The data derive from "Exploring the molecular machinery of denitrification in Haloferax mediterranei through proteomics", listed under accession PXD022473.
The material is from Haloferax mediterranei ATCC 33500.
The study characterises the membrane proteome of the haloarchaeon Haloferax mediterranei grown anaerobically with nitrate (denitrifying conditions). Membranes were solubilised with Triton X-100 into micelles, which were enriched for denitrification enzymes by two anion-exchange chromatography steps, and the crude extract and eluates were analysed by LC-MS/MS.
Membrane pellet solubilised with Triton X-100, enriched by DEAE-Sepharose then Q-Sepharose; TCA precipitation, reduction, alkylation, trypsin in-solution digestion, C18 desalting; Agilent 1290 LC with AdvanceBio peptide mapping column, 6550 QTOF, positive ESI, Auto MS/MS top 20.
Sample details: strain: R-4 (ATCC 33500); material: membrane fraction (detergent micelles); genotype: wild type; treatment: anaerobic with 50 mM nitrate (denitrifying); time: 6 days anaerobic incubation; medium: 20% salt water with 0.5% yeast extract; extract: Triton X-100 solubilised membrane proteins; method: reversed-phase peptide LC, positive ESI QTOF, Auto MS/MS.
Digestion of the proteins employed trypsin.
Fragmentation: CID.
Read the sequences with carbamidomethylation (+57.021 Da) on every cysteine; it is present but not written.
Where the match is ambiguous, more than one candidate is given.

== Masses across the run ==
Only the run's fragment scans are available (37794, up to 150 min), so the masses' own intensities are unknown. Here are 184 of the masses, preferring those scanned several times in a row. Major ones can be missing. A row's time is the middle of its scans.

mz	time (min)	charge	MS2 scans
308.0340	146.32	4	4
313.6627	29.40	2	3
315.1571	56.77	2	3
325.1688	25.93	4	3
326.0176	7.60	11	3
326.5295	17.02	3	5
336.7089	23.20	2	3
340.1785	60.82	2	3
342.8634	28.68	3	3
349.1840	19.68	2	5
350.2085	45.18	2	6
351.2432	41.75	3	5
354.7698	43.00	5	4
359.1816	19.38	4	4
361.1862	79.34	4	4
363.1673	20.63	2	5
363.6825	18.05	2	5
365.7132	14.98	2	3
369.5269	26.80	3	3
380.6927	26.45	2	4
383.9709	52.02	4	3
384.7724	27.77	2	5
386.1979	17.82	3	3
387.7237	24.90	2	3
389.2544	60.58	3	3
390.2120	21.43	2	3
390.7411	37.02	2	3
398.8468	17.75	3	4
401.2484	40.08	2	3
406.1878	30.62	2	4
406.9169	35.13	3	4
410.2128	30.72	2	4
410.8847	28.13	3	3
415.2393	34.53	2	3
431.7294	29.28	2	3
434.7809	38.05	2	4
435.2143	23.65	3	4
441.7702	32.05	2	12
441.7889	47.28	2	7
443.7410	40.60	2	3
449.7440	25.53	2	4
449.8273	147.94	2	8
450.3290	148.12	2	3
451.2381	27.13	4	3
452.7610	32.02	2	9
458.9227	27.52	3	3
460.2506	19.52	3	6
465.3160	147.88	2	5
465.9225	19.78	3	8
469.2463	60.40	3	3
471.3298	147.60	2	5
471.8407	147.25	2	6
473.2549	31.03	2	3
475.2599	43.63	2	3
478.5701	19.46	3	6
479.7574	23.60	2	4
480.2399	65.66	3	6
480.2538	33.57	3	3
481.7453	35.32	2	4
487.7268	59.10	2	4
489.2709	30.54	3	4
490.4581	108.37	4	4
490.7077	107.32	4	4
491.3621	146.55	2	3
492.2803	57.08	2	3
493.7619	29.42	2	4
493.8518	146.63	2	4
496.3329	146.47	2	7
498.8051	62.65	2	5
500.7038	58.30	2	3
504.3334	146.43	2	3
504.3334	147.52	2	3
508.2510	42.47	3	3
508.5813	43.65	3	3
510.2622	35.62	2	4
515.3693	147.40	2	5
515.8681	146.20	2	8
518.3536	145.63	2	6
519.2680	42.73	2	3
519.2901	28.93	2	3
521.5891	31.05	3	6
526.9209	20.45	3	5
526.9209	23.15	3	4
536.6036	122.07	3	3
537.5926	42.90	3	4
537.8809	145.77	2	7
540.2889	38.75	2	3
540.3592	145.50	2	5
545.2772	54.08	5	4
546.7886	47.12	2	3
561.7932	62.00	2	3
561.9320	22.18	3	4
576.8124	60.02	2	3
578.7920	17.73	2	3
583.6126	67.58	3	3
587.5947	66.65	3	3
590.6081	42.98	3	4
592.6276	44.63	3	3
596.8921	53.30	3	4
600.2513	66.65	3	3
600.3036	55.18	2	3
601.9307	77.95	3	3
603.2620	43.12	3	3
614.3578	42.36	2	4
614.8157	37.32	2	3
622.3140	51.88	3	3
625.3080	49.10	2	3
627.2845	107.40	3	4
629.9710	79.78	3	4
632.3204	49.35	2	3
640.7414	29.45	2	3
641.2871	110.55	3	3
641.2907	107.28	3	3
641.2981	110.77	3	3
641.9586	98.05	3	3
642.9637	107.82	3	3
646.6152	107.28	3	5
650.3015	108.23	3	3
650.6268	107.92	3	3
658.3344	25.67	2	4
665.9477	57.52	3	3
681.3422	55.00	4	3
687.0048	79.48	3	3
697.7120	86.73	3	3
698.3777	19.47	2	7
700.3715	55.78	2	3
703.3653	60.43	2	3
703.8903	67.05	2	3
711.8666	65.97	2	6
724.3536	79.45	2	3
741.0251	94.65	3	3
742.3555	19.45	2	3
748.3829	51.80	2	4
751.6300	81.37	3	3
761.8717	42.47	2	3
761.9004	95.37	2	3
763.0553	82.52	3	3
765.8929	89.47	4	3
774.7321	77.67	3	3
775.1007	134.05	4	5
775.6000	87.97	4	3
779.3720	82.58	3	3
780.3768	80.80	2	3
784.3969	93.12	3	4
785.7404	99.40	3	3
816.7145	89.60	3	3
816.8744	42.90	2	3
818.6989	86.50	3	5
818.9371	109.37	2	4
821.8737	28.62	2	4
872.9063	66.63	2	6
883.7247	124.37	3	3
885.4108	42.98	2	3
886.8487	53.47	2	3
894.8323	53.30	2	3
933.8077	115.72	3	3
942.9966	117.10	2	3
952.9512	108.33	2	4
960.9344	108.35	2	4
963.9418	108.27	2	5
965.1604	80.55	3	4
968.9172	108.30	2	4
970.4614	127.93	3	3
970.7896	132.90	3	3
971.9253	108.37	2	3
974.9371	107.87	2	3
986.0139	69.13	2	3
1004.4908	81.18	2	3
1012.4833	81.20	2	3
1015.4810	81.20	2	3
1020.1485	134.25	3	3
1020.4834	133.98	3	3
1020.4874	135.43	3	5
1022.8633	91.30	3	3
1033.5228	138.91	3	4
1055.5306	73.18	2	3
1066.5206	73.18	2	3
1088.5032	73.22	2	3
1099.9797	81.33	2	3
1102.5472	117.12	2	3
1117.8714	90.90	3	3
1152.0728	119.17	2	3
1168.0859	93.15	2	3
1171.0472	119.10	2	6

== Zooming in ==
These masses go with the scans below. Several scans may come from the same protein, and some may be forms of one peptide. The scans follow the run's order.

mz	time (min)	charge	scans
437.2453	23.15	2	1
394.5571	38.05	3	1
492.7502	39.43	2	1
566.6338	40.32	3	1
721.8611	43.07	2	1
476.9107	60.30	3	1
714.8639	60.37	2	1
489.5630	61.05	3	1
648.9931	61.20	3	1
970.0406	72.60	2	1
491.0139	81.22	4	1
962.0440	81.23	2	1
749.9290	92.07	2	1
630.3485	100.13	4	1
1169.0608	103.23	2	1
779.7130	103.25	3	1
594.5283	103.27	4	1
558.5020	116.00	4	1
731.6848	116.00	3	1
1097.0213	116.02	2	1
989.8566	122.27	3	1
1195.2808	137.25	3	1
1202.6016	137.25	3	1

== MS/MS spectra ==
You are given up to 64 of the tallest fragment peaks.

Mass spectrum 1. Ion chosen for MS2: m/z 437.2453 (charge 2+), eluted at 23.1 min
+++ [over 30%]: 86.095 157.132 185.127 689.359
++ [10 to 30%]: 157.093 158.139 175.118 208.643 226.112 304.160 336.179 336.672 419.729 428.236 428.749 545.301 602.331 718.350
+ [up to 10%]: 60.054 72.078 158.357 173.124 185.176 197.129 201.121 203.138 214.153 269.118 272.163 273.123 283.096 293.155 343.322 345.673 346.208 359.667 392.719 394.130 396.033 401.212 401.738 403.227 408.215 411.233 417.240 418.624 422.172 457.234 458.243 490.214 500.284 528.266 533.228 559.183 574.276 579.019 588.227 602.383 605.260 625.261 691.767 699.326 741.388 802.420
Fragment annotation: 175.118 (y1), 304.160 (y2), 417.240 (y3), 545.301 (y4), 602.331 (y5), 689.359 (y6), 185.127 (b2), 272.163 (b3), 457.234 (b5), 528.266 (y4-NH3), 293.155 (y5-NH3(2+)), 336.179 (y6-H2O(2+)), 336.672 (y6-NH3(2+)), 392.719 (y7-H2O(2+)), 157.132 (a2), 428.236 (precursor-H2O(2+)), 201.121 (internal LS), 86.095 (imm. L/I)
Proposed sequence: ALSGQLER
ID confidence: high

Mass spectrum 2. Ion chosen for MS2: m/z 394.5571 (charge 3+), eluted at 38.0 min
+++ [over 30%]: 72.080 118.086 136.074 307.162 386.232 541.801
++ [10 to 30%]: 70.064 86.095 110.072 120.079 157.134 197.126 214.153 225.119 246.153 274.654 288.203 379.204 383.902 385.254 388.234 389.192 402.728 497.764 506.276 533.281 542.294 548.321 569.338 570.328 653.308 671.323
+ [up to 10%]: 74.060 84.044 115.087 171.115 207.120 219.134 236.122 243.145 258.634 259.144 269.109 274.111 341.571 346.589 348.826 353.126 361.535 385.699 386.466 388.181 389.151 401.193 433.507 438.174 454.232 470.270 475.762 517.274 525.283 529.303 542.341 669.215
Fragment annotation: 379.204 (y3), 258.634 (y4(2+)), 307.162 (y5(2+)), 506.276 (y8(2+)), 541.801 (y9(2+)), 361.535 (y9(3+)), 171.115 (b2), 569.338 (b5), 475.762 (b8(2+)), 497.764 (y8-NH3(2+)), 533.281 (y9-NH3(2+)), 470.270 (internal ALRE), 70.064 (imm. P), 72.080 (imm. V), 84.044 (imm. E-H2O), 86.095 (imm. L/I), 110.072 (imm. H), 120.079 (imm. F)
Proposed sequence: VALREPHFGR
ID confidence: high

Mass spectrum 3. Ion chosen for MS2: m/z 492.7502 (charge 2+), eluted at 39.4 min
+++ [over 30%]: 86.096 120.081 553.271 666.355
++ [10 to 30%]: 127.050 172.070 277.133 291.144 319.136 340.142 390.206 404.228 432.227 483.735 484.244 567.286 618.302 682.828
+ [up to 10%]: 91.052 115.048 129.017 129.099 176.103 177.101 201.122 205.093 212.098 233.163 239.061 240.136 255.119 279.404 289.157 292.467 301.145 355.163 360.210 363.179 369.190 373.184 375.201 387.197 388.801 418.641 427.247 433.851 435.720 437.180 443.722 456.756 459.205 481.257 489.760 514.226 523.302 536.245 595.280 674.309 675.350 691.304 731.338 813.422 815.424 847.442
Fragment annotation: 289.157 (y2), 390.206 (y3), 553.271 (y4), 277.133 (y4(2+)), 666.355 (y5), 813.422 (y6), 435.720 (y7(2+)), 115.048 (b2), 172.070 (b3), 319.136 (b4), 432.227 (b5), 595.280 (b6), 373.184 (y3-NH3), 536.245 (y4-NH3), 291.144 (a4), 404.228 (a5), 567.286 (a6), 483.735 (precursor-H2O(2+)), 484.244 (precursor-NH3(2+)), 375.201 (internal GGFL), 86.096 (imm. L/I), 120.081 (imm. F)
Proposed sequence: GGGFLYTNR
ID confidence: high

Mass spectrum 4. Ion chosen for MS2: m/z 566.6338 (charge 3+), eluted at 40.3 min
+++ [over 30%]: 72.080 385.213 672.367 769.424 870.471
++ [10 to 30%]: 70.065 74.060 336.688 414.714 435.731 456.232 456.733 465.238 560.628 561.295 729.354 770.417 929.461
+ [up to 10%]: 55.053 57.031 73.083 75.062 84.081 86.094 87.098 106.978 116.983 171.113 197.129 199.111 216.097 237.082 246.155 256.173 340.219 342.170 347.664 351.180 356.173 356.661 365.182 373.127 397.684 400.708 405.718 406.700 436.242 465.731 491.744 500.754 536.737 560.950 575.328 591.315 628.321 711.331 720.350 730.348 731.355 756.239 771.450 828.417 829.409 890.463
Fragment annotation: 246.155 (y2), 672.367 (y6), 336.688 (y6(2+)), 769.424 (y7), 870.471 (y8), 435.731 (y8(2+)), 256.173 (b2), 385.213 (b3), 729.354 (b6), 365.182 (b6(2+)), 828.417 (b7), 414.714 (b7(2+)), 929.461 (b8), 465.238 (b8(2+)), 711.331 (b6-H2O), 356.173 (b6-H2O(2+)), 356.661 (b6-NH3(2+)), 456.232 (b8-H2O(2+)), 456.733 (b8-NH3(2+)), 560.628 (precursor-H2O(3+)), 560.950 (precursor-NH3(3+)), 216.097 (internal NT), 70.065 (imm. P), 72.080 (imm. V), 74.060 (imm. T), 86.094 (imm. L/I), 73.083 (imm. V 13C), 75.062 (imm. T 13C)
Proposed sequence: VREENTVTPPSLEAR
ID confidence: high

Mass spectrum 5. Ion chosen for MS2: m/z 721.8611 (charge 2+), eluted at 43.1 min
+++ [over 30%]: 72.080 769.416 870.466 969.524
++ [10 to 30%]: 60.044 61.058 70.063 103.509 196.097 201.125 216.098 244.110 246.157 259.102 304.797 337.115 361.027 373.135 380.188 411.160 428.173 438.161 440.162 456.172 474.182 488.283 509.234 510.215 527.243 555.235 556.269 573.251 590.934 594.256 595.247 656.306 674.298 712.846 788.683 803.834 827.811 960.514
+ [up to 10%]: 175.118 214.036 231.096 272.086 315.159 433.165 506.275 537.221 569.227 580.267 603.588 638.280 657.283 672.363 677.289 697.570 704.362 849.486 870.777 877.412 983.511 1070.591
Against scan 4, the neutral mass is about 255.17 Da lighter. Recurring here: that scan's y2, y6, y7 and y8. Shifted by that mass: that scan's b6 to 474.182 (b4 here), b7 to 573.251 (b5 here), b8 to 674.298 (b6 here).
Fragment annotation: 175.118 (y1), 246.157 (y2), 488.283 (y4), 672.363 (y6), 769.416 (y7), 870.466 (y8), 969.524 (y9), 1070.591 (y10), 373.135 (b3), 474.182 (b4), 573.251 (b5), 674.298 (b6), 456.172 (b4-H2O), 555.235 (b5-H2O), 657.283 (b6-NH3), 231.096 (a2), 712.846 (precursor-H2O(2+)), 201.125 (internal TV), 216.098 (internal NT), 60.044 (imm. S), 70.063 (imm. P), 72.080 (imm. V)
Proposed sequence: EENTVTPPSLEAR
ID confidence: high

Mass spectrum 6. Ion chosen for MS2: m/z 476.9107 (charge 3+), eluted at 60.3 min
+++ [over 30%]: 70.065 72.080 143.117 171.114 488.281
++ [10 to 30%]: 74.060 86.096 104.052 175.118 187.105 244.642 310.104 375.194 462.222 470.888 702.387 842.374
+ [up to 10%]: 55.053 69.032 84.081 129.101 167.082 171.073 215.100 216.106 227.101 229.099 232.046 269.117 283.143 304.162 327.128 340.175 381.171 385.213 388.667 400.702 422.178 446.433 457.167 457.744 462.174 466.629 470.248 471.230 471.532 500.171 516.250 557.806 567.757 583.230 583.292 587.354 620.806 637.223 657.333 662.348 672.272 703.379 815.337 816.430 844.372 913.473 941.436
Fragment annotation: 175.118 (y1), 304.162 (y2), 375.194 (y3), 488.281 (y4), 244.642 (y4(2+)), 587.354 (y5), 702.387 (y6), 816.430 (y7), 913.473 (y8), 171.114 (b2), 385.213 (b4), 516.250 (b5), 842.374 (b8), 941.436 (b9), 620.806 (y11-H2O(2+)), 143.117 (a2), 471.230 (precursor-NH3(3+)), 229.099 (internal MP), 327.128 (internal PND), 70.065 (imm. P), 72.080 (imm. V), 86.096 (imm. L/I), 104.052 (imm. M)
Proposed sequence: AVVDMPNDVIAER
ID confidence: high

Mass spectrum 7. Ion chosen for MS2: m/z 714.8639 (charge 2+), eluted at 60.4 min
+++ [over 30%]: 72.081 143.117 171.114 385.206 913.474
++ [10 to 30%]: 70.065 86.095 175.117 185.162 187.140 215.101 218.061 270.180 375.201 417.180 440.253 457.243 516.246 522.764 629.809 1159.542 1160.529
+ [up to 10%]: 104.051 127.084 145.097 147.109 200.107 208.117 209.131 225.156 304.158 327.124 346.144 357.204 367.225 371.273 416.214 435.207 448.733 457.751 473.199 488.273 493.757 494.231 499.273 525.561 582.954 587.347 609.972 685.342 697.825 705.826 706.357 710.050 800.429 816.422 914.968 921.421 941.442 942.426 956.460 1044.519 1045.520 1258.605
The same neutral mass as scan 6, in a different charge state and at about the same time. Recurring here: scan 6's b5, b9, y1, y2, y3, y5, y7 and y8.
Fragment annotation: 175.117 (y1), 304.158 (y2), 375.201 (y3), 587.347 (y5), 816.422 (y7), 913.474 (y8), 457.243 (y8(2+)), 1044.519 (y9), 522.764 (y9(2+)), 1159.542 (y10), 1258.605 (y11), 629.809 (y11(2+)), 171.114 (b2), 270.180 (b3), 385.206 (b4), 516.246 (b5), 941.442 (b9), 685.342 (y6-NH3), 448.733 (y8-NH3(2+)), 143.117 (a2), 706.357 (precursor-NH3(2+)), 215.101 (internal VD), 346.144 (internal VDM), 70.065 (imm. P), 72.081 (imm. V), 86.095 (imm. L/I), 104.051 (imm. M), 1045.520 (y9 13C)
Proposed sequence: AVVDMPNDVIAER
ID confidence: high

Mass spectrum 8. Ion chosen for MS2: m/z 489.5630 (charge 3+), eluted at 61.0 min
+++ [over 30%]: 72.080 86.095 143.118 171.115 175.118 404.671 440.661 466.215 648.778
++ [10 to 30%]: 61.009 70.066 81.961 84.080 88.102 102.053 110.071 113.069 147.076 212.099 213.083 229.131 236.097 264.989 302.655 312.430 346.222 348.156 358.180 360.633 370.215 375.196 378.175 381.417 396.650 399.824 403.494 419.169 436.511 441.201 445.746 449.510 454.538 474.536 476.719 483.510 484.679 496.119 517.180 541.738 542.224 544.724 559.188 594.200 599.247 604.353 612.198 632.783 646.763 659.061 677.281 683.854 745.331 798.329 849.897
Fragment annotation: nothing assigned
Proposed sequence: no reliable match

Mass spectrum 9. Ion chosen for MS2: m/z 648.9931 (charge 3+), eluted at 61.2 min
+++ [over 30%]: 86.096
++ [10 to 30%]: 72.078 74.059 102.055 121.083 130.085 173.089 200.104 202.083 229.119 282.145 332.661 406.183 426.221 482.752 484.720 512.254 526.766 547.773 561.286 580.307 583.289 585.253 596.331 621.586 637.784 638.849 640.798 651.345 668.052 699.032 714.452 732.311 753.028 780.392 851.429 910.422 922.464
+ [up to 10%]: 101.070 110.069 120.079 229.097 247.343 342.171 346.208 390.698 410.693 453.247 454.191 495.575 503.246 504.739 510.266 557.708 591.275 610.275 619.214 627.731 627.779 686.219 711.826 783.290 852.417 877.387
Fragment annotation: 74.059 (y1(2+)), 346.208 (y3), 580.307 (y5), 651.345 (y6), 780.392 (y7), 390.698 (y7(2+)), 851.429 (y8), 426.221 (y8(2+)), 922.464 (y9), 610.275 (b6), 910.422 (b10), 512.254 (b11(2+)), 547.773 (b12(2+)), 583.289 (b13(2+)), 130.085 (y1-NH3), 282.145 (y5-NH3(2+)), 503.246 (b11-H2O(2+)), 200.104 (internal AQ), 72.078 (imm. V), 86.096 (imm. L/I), 101.070 (imm. Q), 102.055 (imm. E), 110.069 (imm. H)
Proposed sequence: GMNHAVTAGALAAEAYAQAK
ID confidence: fairly high

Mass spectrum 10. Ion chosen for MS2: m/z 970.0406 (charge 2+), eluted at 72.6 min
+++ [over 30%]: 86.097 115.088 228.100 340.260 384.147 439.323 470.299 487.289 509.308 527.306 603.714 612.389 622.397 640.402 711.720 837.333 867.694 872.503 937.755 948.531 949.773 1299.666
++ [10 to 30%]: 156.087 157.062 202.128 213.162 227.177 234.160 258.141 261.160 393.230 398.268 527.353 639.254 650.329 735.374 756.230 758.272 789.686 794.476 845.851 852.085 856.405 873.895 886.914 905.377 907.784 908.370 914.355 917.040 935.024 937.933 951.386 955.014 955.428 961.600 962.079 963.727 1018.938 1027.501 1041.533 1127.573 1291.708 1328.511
Fragment annotation: 527.353 (y5), 227.177 (b2), 340.260 (b3), 439.323 (b4), 86.097 (imm. L/I)
Proposed sequence: LLLVGDAAGQM[Oxidation]QAQGPIIK
ID confidence: low

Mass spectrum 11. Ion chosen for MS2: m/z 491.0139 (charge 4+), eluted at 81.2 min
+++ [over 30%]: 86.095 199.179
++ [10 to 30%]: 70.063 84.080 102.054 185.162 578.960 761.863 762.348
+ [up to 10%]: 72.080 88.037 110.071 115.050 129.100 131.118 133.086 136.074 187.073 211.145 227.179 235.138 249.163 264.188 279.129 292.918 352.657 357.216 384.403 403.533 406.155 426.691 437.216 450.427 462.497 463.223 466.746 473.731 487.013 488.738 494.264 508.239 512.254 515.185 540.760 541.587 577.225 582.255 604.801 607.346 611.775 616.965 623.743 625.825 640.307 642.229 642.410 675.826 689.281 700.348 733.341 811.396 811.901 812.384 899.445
Fragment annotation: nothing assigned
Proposed sequence: unidentified

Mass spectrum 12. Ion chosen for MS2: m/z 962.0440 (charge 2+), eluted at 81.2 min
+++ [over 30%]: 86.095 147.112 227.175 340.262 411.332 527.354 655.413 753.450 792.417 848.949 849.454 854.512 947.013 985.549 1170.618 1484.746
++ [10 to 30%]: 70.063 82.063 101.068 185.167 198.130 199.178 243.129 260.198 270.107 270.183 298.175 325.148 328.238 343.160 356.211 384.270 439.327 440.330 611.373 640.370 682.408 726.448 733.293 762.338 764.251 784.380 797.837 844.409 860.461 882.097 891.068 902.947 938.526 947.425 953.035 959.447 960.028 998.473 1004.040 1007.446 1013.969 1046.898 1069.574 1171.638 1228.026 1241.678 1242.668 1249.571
Fragment annotation: 147.112 (y1), 260.198 (y2), 527.354 (y5), 655.413 (y6), 726.448 (y7), 854.512 (y8), 985.549 (y9), 1170.618 (y11), 1241.678 (y12), 1484.746 (y15), 792.417 (y16(2+)), 848.949 (y17(2+)), 227.175 (b2), 340.262 (b3), 439.327 (b4), 611.373 (b6), 682.408 (b7), 753.450 (b8), 938.526 (b10), 1069.574 (b11), 199.178 (a2), 411.332 (a4), 953.035 (precursor-H2O(2+)), 270.183 (internal LVG), 343.160 (internal VGDA), 70.063 (imm. P), 86.095 (imm. L/I), 849.454 (y17(2+) 13C)
Proposed sequence: LLLVGDAAGQMQAQGPIIK
ID confidence: high

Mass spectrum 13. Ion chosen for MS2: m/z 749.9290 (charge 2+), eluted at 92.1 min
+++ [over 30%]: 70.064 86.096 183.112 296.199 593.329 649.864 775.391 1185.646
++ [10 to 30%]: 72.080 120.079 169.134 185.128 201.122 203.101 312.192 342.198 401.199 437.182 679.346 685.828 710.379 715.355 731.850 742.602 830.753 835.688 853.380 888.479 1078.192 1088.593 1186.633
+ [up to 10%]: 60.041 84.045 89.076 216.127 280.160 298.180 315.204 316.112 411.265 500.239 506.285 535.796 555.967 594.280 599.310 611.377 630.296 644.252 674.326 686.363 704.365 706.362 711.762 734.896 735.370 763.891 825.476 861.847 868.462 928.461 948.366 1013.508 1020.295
Fragment annotation: 704.365 (y6), 775.391 (y7), 888.479 (y8), 1088.593 (y10), 1185.646 (y11), 593.329 (y11(2+)), 649.864 (y12(2+)), 201.122 (b2), 411.265 (b4), 611.377 (b6), 535.796 (y10-H2O(2+)), 183.112 (b2-H2O), 296.199 (b3-H2O), 185.128 (internal IA), 312.192 (internal TLP), 70.064 (imm. P), 72.080 (imm. V), 84.045 (imm. E-H2O), 86.096 (imm. L/I)
Proposed sequence: VTLPTVIAEELGTR
ID confidence: fairly high

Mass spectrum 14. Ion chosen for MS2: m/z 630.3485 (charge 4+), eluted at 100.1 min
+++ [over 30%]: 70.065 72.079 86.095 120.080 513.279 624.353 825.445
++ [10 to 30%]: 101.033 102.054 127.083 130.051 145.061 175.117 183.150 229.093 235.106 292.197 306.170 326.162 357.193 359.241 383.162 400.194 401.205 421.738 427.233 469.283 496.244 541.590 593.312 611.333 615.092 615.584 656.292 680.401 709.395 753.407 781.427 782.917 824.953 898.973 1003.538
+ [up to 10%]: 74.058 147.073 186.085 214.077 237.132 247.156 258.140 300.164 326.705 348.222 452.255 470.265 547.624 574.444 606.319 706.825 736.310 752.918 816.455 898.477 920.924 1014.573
Fragment annotation: nothing assigned
Proposed sequence: not identified

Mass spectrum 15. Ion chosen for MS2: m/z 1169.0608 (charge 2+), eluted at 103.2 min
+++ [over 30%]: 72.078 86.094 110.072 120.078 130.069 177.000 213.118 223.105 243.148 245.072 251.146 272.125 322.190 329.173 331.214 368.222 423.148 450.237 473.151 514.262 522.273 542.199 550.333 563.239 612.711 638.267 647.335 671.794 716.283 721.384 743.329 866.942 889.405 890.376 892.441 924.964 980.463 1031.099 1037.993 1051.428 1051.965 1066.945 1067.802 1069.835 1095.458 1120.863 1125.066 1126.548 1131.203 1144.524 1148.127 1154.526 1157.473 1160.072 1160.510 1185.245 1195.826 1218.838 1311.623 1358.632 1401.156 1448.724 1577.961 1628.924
Fragment annotation: 331.214 (y3), 892.441 (y8), 1126.548 (y10), 866.942 (y16(2+)), 1037.993 (y20(2+)), 890.376 (b9), 1358.632 (b13), 716.283 (b7-H2O), 1160.072 (precursor-H2O(2+)), 272.125 (internal DVG), 72.078 (imm. V), 86.094 (imm. L/I), 110.072 (imm. H)
Proposed sequence: FDVGADEGVAHLFSGDLFEGVR
ID confidence: fairly high

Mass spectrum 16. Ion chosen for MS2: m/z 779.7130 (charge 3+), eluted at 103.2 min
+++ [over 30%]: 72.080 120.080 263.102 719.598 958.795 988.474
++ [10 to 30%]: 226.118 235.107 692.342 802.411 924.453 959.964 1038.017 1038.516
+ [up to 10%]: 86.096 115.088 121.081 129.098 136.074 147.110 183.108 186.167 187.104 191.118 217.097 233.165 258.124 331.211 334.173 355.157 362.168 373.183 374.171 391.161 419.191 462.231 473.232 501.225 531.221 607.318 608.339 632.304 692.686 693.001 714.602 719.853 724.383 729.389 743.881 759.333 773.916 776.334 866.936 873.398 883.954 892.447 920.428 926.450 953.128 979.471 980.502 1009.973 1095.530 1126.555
The same neutral mass as scan 15, at another charge and at about the same time. Recurring here: that scan's y3, y8, y10 and y16(2+).
Fragment annotation: 331.211 (y3), 607.318 (y5), 892.447 (y8), 979.471 (y9), 1126.555 (y10), 724.383 (y13(2+)), 773.916 (y14(2+)), 802.411 (y15(2+)), 866.936 (y16(2+)), 924.453 (y17(2+)), 959.964 (y18(2+)), 988.474 (y19(2+)), 1038.017 (y20(2+)), 692.342 (y20(3+)), 1095.530 (y21(2+)), 263.102 (b2), 362.168 (b3), 419.191 (b4), 235.107 (a2), 334.173 (a3), 72.080 (imm. V), 86.096 (imm. L/I), 120.080 (imm. F), 1038.516 (y20(2+) 13C)
Proposed sequence: FDVGADEGVAHLFSGDLFEGVR
ID confidence: high

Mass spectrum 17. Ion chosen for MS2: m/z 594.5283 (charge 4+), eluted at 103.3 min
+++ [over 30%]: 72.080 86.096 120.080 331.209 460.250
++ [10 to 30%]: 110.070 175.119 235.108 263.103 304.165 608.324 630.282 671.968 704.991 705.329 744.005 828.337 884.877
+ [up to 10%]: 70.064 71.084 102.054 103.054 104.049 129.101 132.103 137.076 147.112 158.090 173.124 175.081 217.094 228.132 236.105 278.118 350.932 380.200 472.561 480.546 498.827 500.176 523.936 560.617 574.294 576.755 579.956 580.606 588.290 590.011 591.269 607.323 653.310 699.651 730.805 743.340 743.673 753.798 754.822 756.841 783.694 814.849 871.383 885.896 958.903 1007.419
Fragment annotation: 175.119 (y1), 331.209 (y3), 460.250 (y4), 607.323 (y5), 304.165 (y5(2+)), 743.340 (y13(2+)), 671.968 (y19(3+)), 704.991 (y20(3+)), 263.103 (b2), 828.337 (b16(2+)), 884.877 (b17(2+)), 158.090 (y1-NH3), 235.108 (a2), 590.011 (precursor-H2O(4+)), 228.132 (internal VGA), 72.080 (imm. V), 86.096 (imm. L/I), 102.054 (imm. E), 110.070 (imm. H), 120.080 (imm. F), 705.329 (y20(3+) 13C)
Proposed sequence: FDVGADEGVAHLFSGDLFEGVR with a potassium ion in place of a proton (+37.956 Da) (unlocalised)
ID confidence: low

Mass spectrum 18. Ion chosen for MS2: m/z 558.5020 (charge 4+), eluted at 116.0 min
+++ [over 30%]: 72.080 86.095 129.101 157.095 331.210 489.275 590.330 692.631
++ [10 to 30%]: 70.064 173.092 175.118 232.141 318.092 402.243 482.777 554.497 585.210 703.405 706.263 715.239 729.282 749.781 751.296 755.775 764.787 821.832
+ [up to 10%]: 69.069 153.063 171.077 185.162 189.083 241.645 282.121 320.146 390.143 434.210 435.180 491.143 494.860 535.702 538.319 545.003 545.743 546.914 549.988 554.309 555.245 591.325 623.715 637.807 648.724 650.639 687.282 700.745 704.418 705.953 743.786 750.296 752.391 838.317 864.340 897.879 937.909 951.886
Fragment annotation: 175.118 (y1), 232.141 (y2), 331.210 (y3), 402.243 (y4), 489.275 (y5), 590.330 (y6), 703.405 (y7), 937.909 (y18(2+)), 157.095 (b2), 129.101 (a2), 318.092 (internal DDS), 72.080 (imm. V), 86.095 (imm. L/I)
Proposed sequence: GVAEDDSVADMVDSVLTSAVGR plus a calcium ion in place of two protons (+37.947 Da), site not determined
ID confidence: low

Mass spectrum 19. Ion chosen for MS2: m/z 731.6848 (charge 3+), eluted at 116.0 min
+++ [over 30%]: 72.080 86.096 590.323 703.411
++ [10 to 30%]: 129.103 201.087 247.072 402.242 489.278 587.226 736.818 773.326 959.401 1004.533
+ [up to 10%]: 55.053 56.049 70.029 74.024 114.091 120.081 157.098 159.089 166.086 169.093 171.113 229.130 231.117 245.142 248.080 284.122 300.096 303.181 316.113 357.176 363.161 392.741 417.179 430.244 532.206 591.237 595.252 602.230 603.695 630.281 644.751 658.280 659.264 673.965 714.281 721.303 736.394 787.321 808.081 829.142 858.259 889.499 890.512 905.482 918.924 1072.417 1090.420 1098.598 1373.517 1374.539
Fragment annotation: 402.242 (y4), 489.278 (y5), 245.142 (y5(2+)), 590.323 (y6), 703.411 (y7), 889.499 (y9), 1004.533 (y10), 918.924 (y18(2+)), 157.098 (b2), 357.176 (b4), 587.226 (b6), 773.326 (b8), 959.401 (b10), 1090.420 (b11), 392.741 (y8-H2O(2+)), 1072.417 (b11-H2O), 129.103 (a2), 171.113 (internal VA), 201.087 (internal AE), 231.117 (internal MV), 247.072 (internal DM), 316.113 (internal AED), 417.179 (internal VADM), 72.080 (imm. V), 86.096 (imm. L/I)
Proposed sequence: GVAEDDSVADMVDSVLTSAVGR
ID confidence: high

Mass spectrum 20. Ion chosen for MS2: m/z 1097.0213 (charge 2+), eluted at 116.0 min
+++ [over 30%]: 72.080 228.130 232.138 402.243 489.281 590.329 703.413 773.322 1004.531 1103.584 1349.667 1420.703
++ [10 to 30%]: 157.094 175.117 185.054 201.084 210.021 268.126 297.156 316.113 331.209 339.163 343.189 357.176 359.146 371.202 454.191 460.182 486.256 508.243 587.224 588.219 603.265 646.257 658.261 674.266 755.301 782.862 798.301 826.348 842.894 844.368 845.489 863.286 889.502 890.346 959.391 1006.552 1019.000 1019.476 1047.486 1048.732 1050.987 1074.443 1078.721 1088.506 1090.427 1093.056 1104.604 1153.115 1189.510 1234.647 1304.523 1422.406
Same neutral mass as scan 19, at another charge and at about the same time. Recurring here: scan 19's b10, b11, y4, y5, y6, y7, y9 and y10.
Fragment annotation: 175.117 (y1), 232.138 (y2), 331.209 (y3), 402.243 (y4), 489.281 (y5), 590.329 (y6), 703.413 (y7), 889.502 (y9), 1004.531 (y10), 1103.584 (y11), 1234.647 (y12), 1349.667 (y13), 1420.703 (y14), 228.130 (b3), 357.176 (b4), 587.224 (b6), 674.266 (b7), 773.322 (b8), 844.368 (b9), 959.391 (b10), 1090.427 (b11), 1189.510 (b12), 1304.523 (b13), 339.163 (b4-H2O), 454.191 (b5-H2O), 826.348 (b9-H2O), 1088.506 (precursor-NH3(2+)), 201.084 (internal AE), 316.113 (internal AED), 72.080 (imm. V)
Proposed sequence: GVAEDDSVADMVDSVLTSAVGR
ID confidence: high

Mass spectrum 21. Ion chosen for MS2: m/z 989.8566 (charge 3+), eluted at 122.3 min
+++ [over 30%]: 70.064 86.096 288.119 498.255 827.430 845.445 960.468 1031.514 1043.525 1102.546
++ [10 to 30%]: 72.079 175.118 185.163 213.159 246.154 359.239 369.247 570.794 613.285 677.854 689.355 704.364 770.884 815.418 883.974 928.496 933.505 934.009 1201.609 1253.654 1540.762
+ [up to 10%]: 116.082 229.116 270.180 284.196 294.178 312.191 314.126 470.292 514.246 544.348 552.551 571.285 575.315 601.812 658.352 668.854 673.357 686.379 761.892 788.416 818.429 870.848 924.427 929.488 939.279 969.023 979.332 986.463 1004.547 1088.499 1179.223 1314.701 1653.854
Fragment annotation: 175.118 (y1), 246.154 (y2), 359.239 (y3), 575.315 (y5), 689.355 (y6), 788.416 (y7), 845.445 (y8), 960.468 (y9), 1031.514 (y10), 1102.546 (y11), 1201.609 (y12), 1314.701 (y13), 213.159 (b2), 270.180 (b3), 369.247 (b4), 470.292 (b5), 686.379 (b7), 815.418 (b8), 928.496 (b9), 1043.525 (b10), 1253.654 (b12), 1540.762 (b15), 1653.854 (b16), 827.430 (y8-H2O), 185.163 (a2), 229.116 (internal LD), 284.196 (internal IVA), 288.119 (internal TAD), 294.178 (internal PIT-H2O), 312.191 (internal PIT), 498.255 (internal PITAD), 70.064 (imm. P), 72.079 (imm. V), 86.096 (imm. L/I)
Proposed sequence: IVGVTTDELDPITADIIVAADGVNSELAR
ID confidence: high

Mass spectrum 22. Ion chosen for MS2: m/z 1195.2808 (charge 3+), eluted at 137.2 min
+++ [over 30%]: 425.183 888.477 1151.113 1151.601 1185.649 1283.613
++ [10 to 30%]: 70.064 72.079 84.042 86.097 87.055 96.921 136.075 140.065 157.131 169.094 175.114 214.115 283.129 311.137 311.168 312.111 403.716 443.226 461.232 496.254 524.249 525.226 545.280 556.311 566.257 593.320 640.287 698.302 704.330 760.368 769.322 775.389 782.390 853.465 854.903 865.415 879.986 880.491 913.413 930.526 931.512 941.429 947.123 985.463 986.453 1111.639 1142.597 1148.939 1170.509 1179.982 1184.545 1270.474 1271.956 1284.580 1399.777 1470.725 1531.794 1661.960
Relative to scan 13, the neutral mass is about 2084.98 Da heavier. The peaks in common include scan 13's y7, y8, y11 and y11(2+).
Fragment annotation: 775.389 (y7), 888.477 (y8), 1185.649 (y11), 593.320 (y11(2+)), 1399.777 (y13), 879.986 (y16(2+)), 930.526 (y17(2+)), 1151.113 (y21(2+)), 311.137 (b2), 425.183 (b3), 524.249 (b4), 865.415 (b7), 1170.509 (b10), 1283.613 (b11), 1142.597 (y21-NH3(2+)), 496.254 (a4), 311.168 (internal NVP), 70.064 (imm. P), 72.079 (imm. V), 86.097 (imm. L/I), 87.055 (imm. N), 136.075 (imm. Y), 880.491 (y16(2+) 13C)
Proposed sequence: FYNVPMLSSMIPDTQTPYVTLPTVIAEELGTR
ID confidence: fairly high

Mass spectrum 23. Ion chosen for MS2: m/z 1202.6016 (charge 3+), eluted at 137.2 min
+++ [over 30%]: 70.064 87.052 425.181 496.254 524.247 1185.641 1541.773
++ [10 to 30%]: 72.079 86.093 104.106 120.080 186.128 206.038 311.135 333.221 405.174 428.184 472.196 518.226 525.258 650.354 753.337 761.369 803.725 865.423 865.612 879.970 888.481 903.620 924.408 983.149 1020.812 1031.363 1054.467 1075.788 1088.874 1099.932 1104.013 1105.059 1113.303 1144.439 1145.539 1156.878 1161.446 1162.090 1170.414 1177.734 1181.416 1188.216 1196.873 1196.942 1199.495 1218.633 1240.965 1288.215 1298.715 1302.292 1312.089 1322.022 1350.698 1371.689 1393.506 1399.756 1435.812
Fragment annotation: 888.481 (y8), 1185.641 (y11), 1298.715 (y12), 1399.756 (y13), 879.970 (y16(2+)), 1162.090 (y21(2+)), 1218.633 (y22(2+)), 1541.773 (y28(2+)), 311.135 (b2), 425.181 (b3), 524.247 (b4), 865.423 (b7), 1105.059 (y20-NH3(2+)), 496.254 (a4), 1196.942 (precursor-NH3(3+)), 70.064 (imm. P), 72.079 (imm. V), 86.093 (imm. L/I), 120.080 (imm. F)
Proposed sequence: FYNVPMLSSMIPDTQTPYVTLPTVIAEELGTR + a sodium ion in place of a proton (+21.982 Da) (site open)
ID confidence: low

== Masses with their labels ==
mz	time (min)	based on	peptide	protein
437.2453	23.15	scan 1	ALSGQLER	ydiS
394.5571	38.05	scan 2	VALREPHFGR	ydiS
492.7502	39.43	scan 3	GGGFLYTNR	ydiS
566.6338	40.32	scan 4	VREENTVTPPSLEAR	ydiS
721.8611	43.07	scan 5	EENTVTPPSLEAR	ydiS
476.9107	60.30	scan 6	AVVDMPNDVIAER	ydiS
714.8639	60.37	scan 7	AVVDMPNDVIAER	ydiS
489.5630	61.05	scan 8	unlabelled	-
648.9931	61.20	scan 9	GMNHAVTAGALAAEAYAQAK	ydiS
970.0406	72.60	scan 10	LLLVGDAAGQM[Oxidation]QAQGPIIK (uncertain)	ydiS, if the peptide is right
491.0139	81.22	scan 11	unlabelled	-
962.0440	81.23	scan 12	LLLVGDAAGQMQAQGPIIK	ydiS
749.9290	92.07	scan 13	VTLPTVIAEELGTR	ydiS
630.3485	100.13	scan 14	unlabelled	-
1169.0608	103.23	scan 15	FDVGADEGVAHLFSGDLFEGVR	ydiS
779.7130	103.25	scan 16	FDVGADEGVAHLFSGDLFEGVR	ydiS
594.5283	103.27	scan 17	FDVGADEGVAHLFSGDLFEGVR plus a potassium ion in place of a proton (+37.956 Da), site not determined (only a guess)	ydiS, if the peptide is right
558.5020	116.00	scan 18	GVAEDDSVADMVDSVLTSAVGR plus a calcium ion in place of two protons (+37.947 Da), site not determined (only a guess)	ydiS, if the peptide is right
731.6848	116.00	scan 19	GVAEDDSVADMVDSVLTSAVGR	ydiS
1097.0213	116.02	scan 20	GVAEDDSVADMVDSVLTSAVGR	ydiS
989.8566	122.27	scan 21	IVGVTTDELDPITADIIVAADGVNSELAR	ydiS
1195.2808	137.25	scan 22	FYNVPMLSSMIPDTQTPYVTLPTVIAEELGTR	ydiS
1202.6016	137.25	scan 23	FYNVPMLSSMIPDTQTPYVTLPTVIAEELGTR with a sodium ion in place of a proton (+21.982 Da) (unlocalised) (only a guess)	ydiS, if the peptide is right

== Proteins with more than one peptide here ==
- Scans 1, 2, 3, 4, 5, 6, 7, 9, 12, 13, 15, 16, 19, 20, 21 and 22: 13 peptides of Flavin-dependent dehydrogenase (ydiS, I3R859). These scans cover residues 149-177, 196-239, 297-345, 380-401 and 406-460 of its 554 residues. Scans 10, 17, 18 and 23 may belong here too.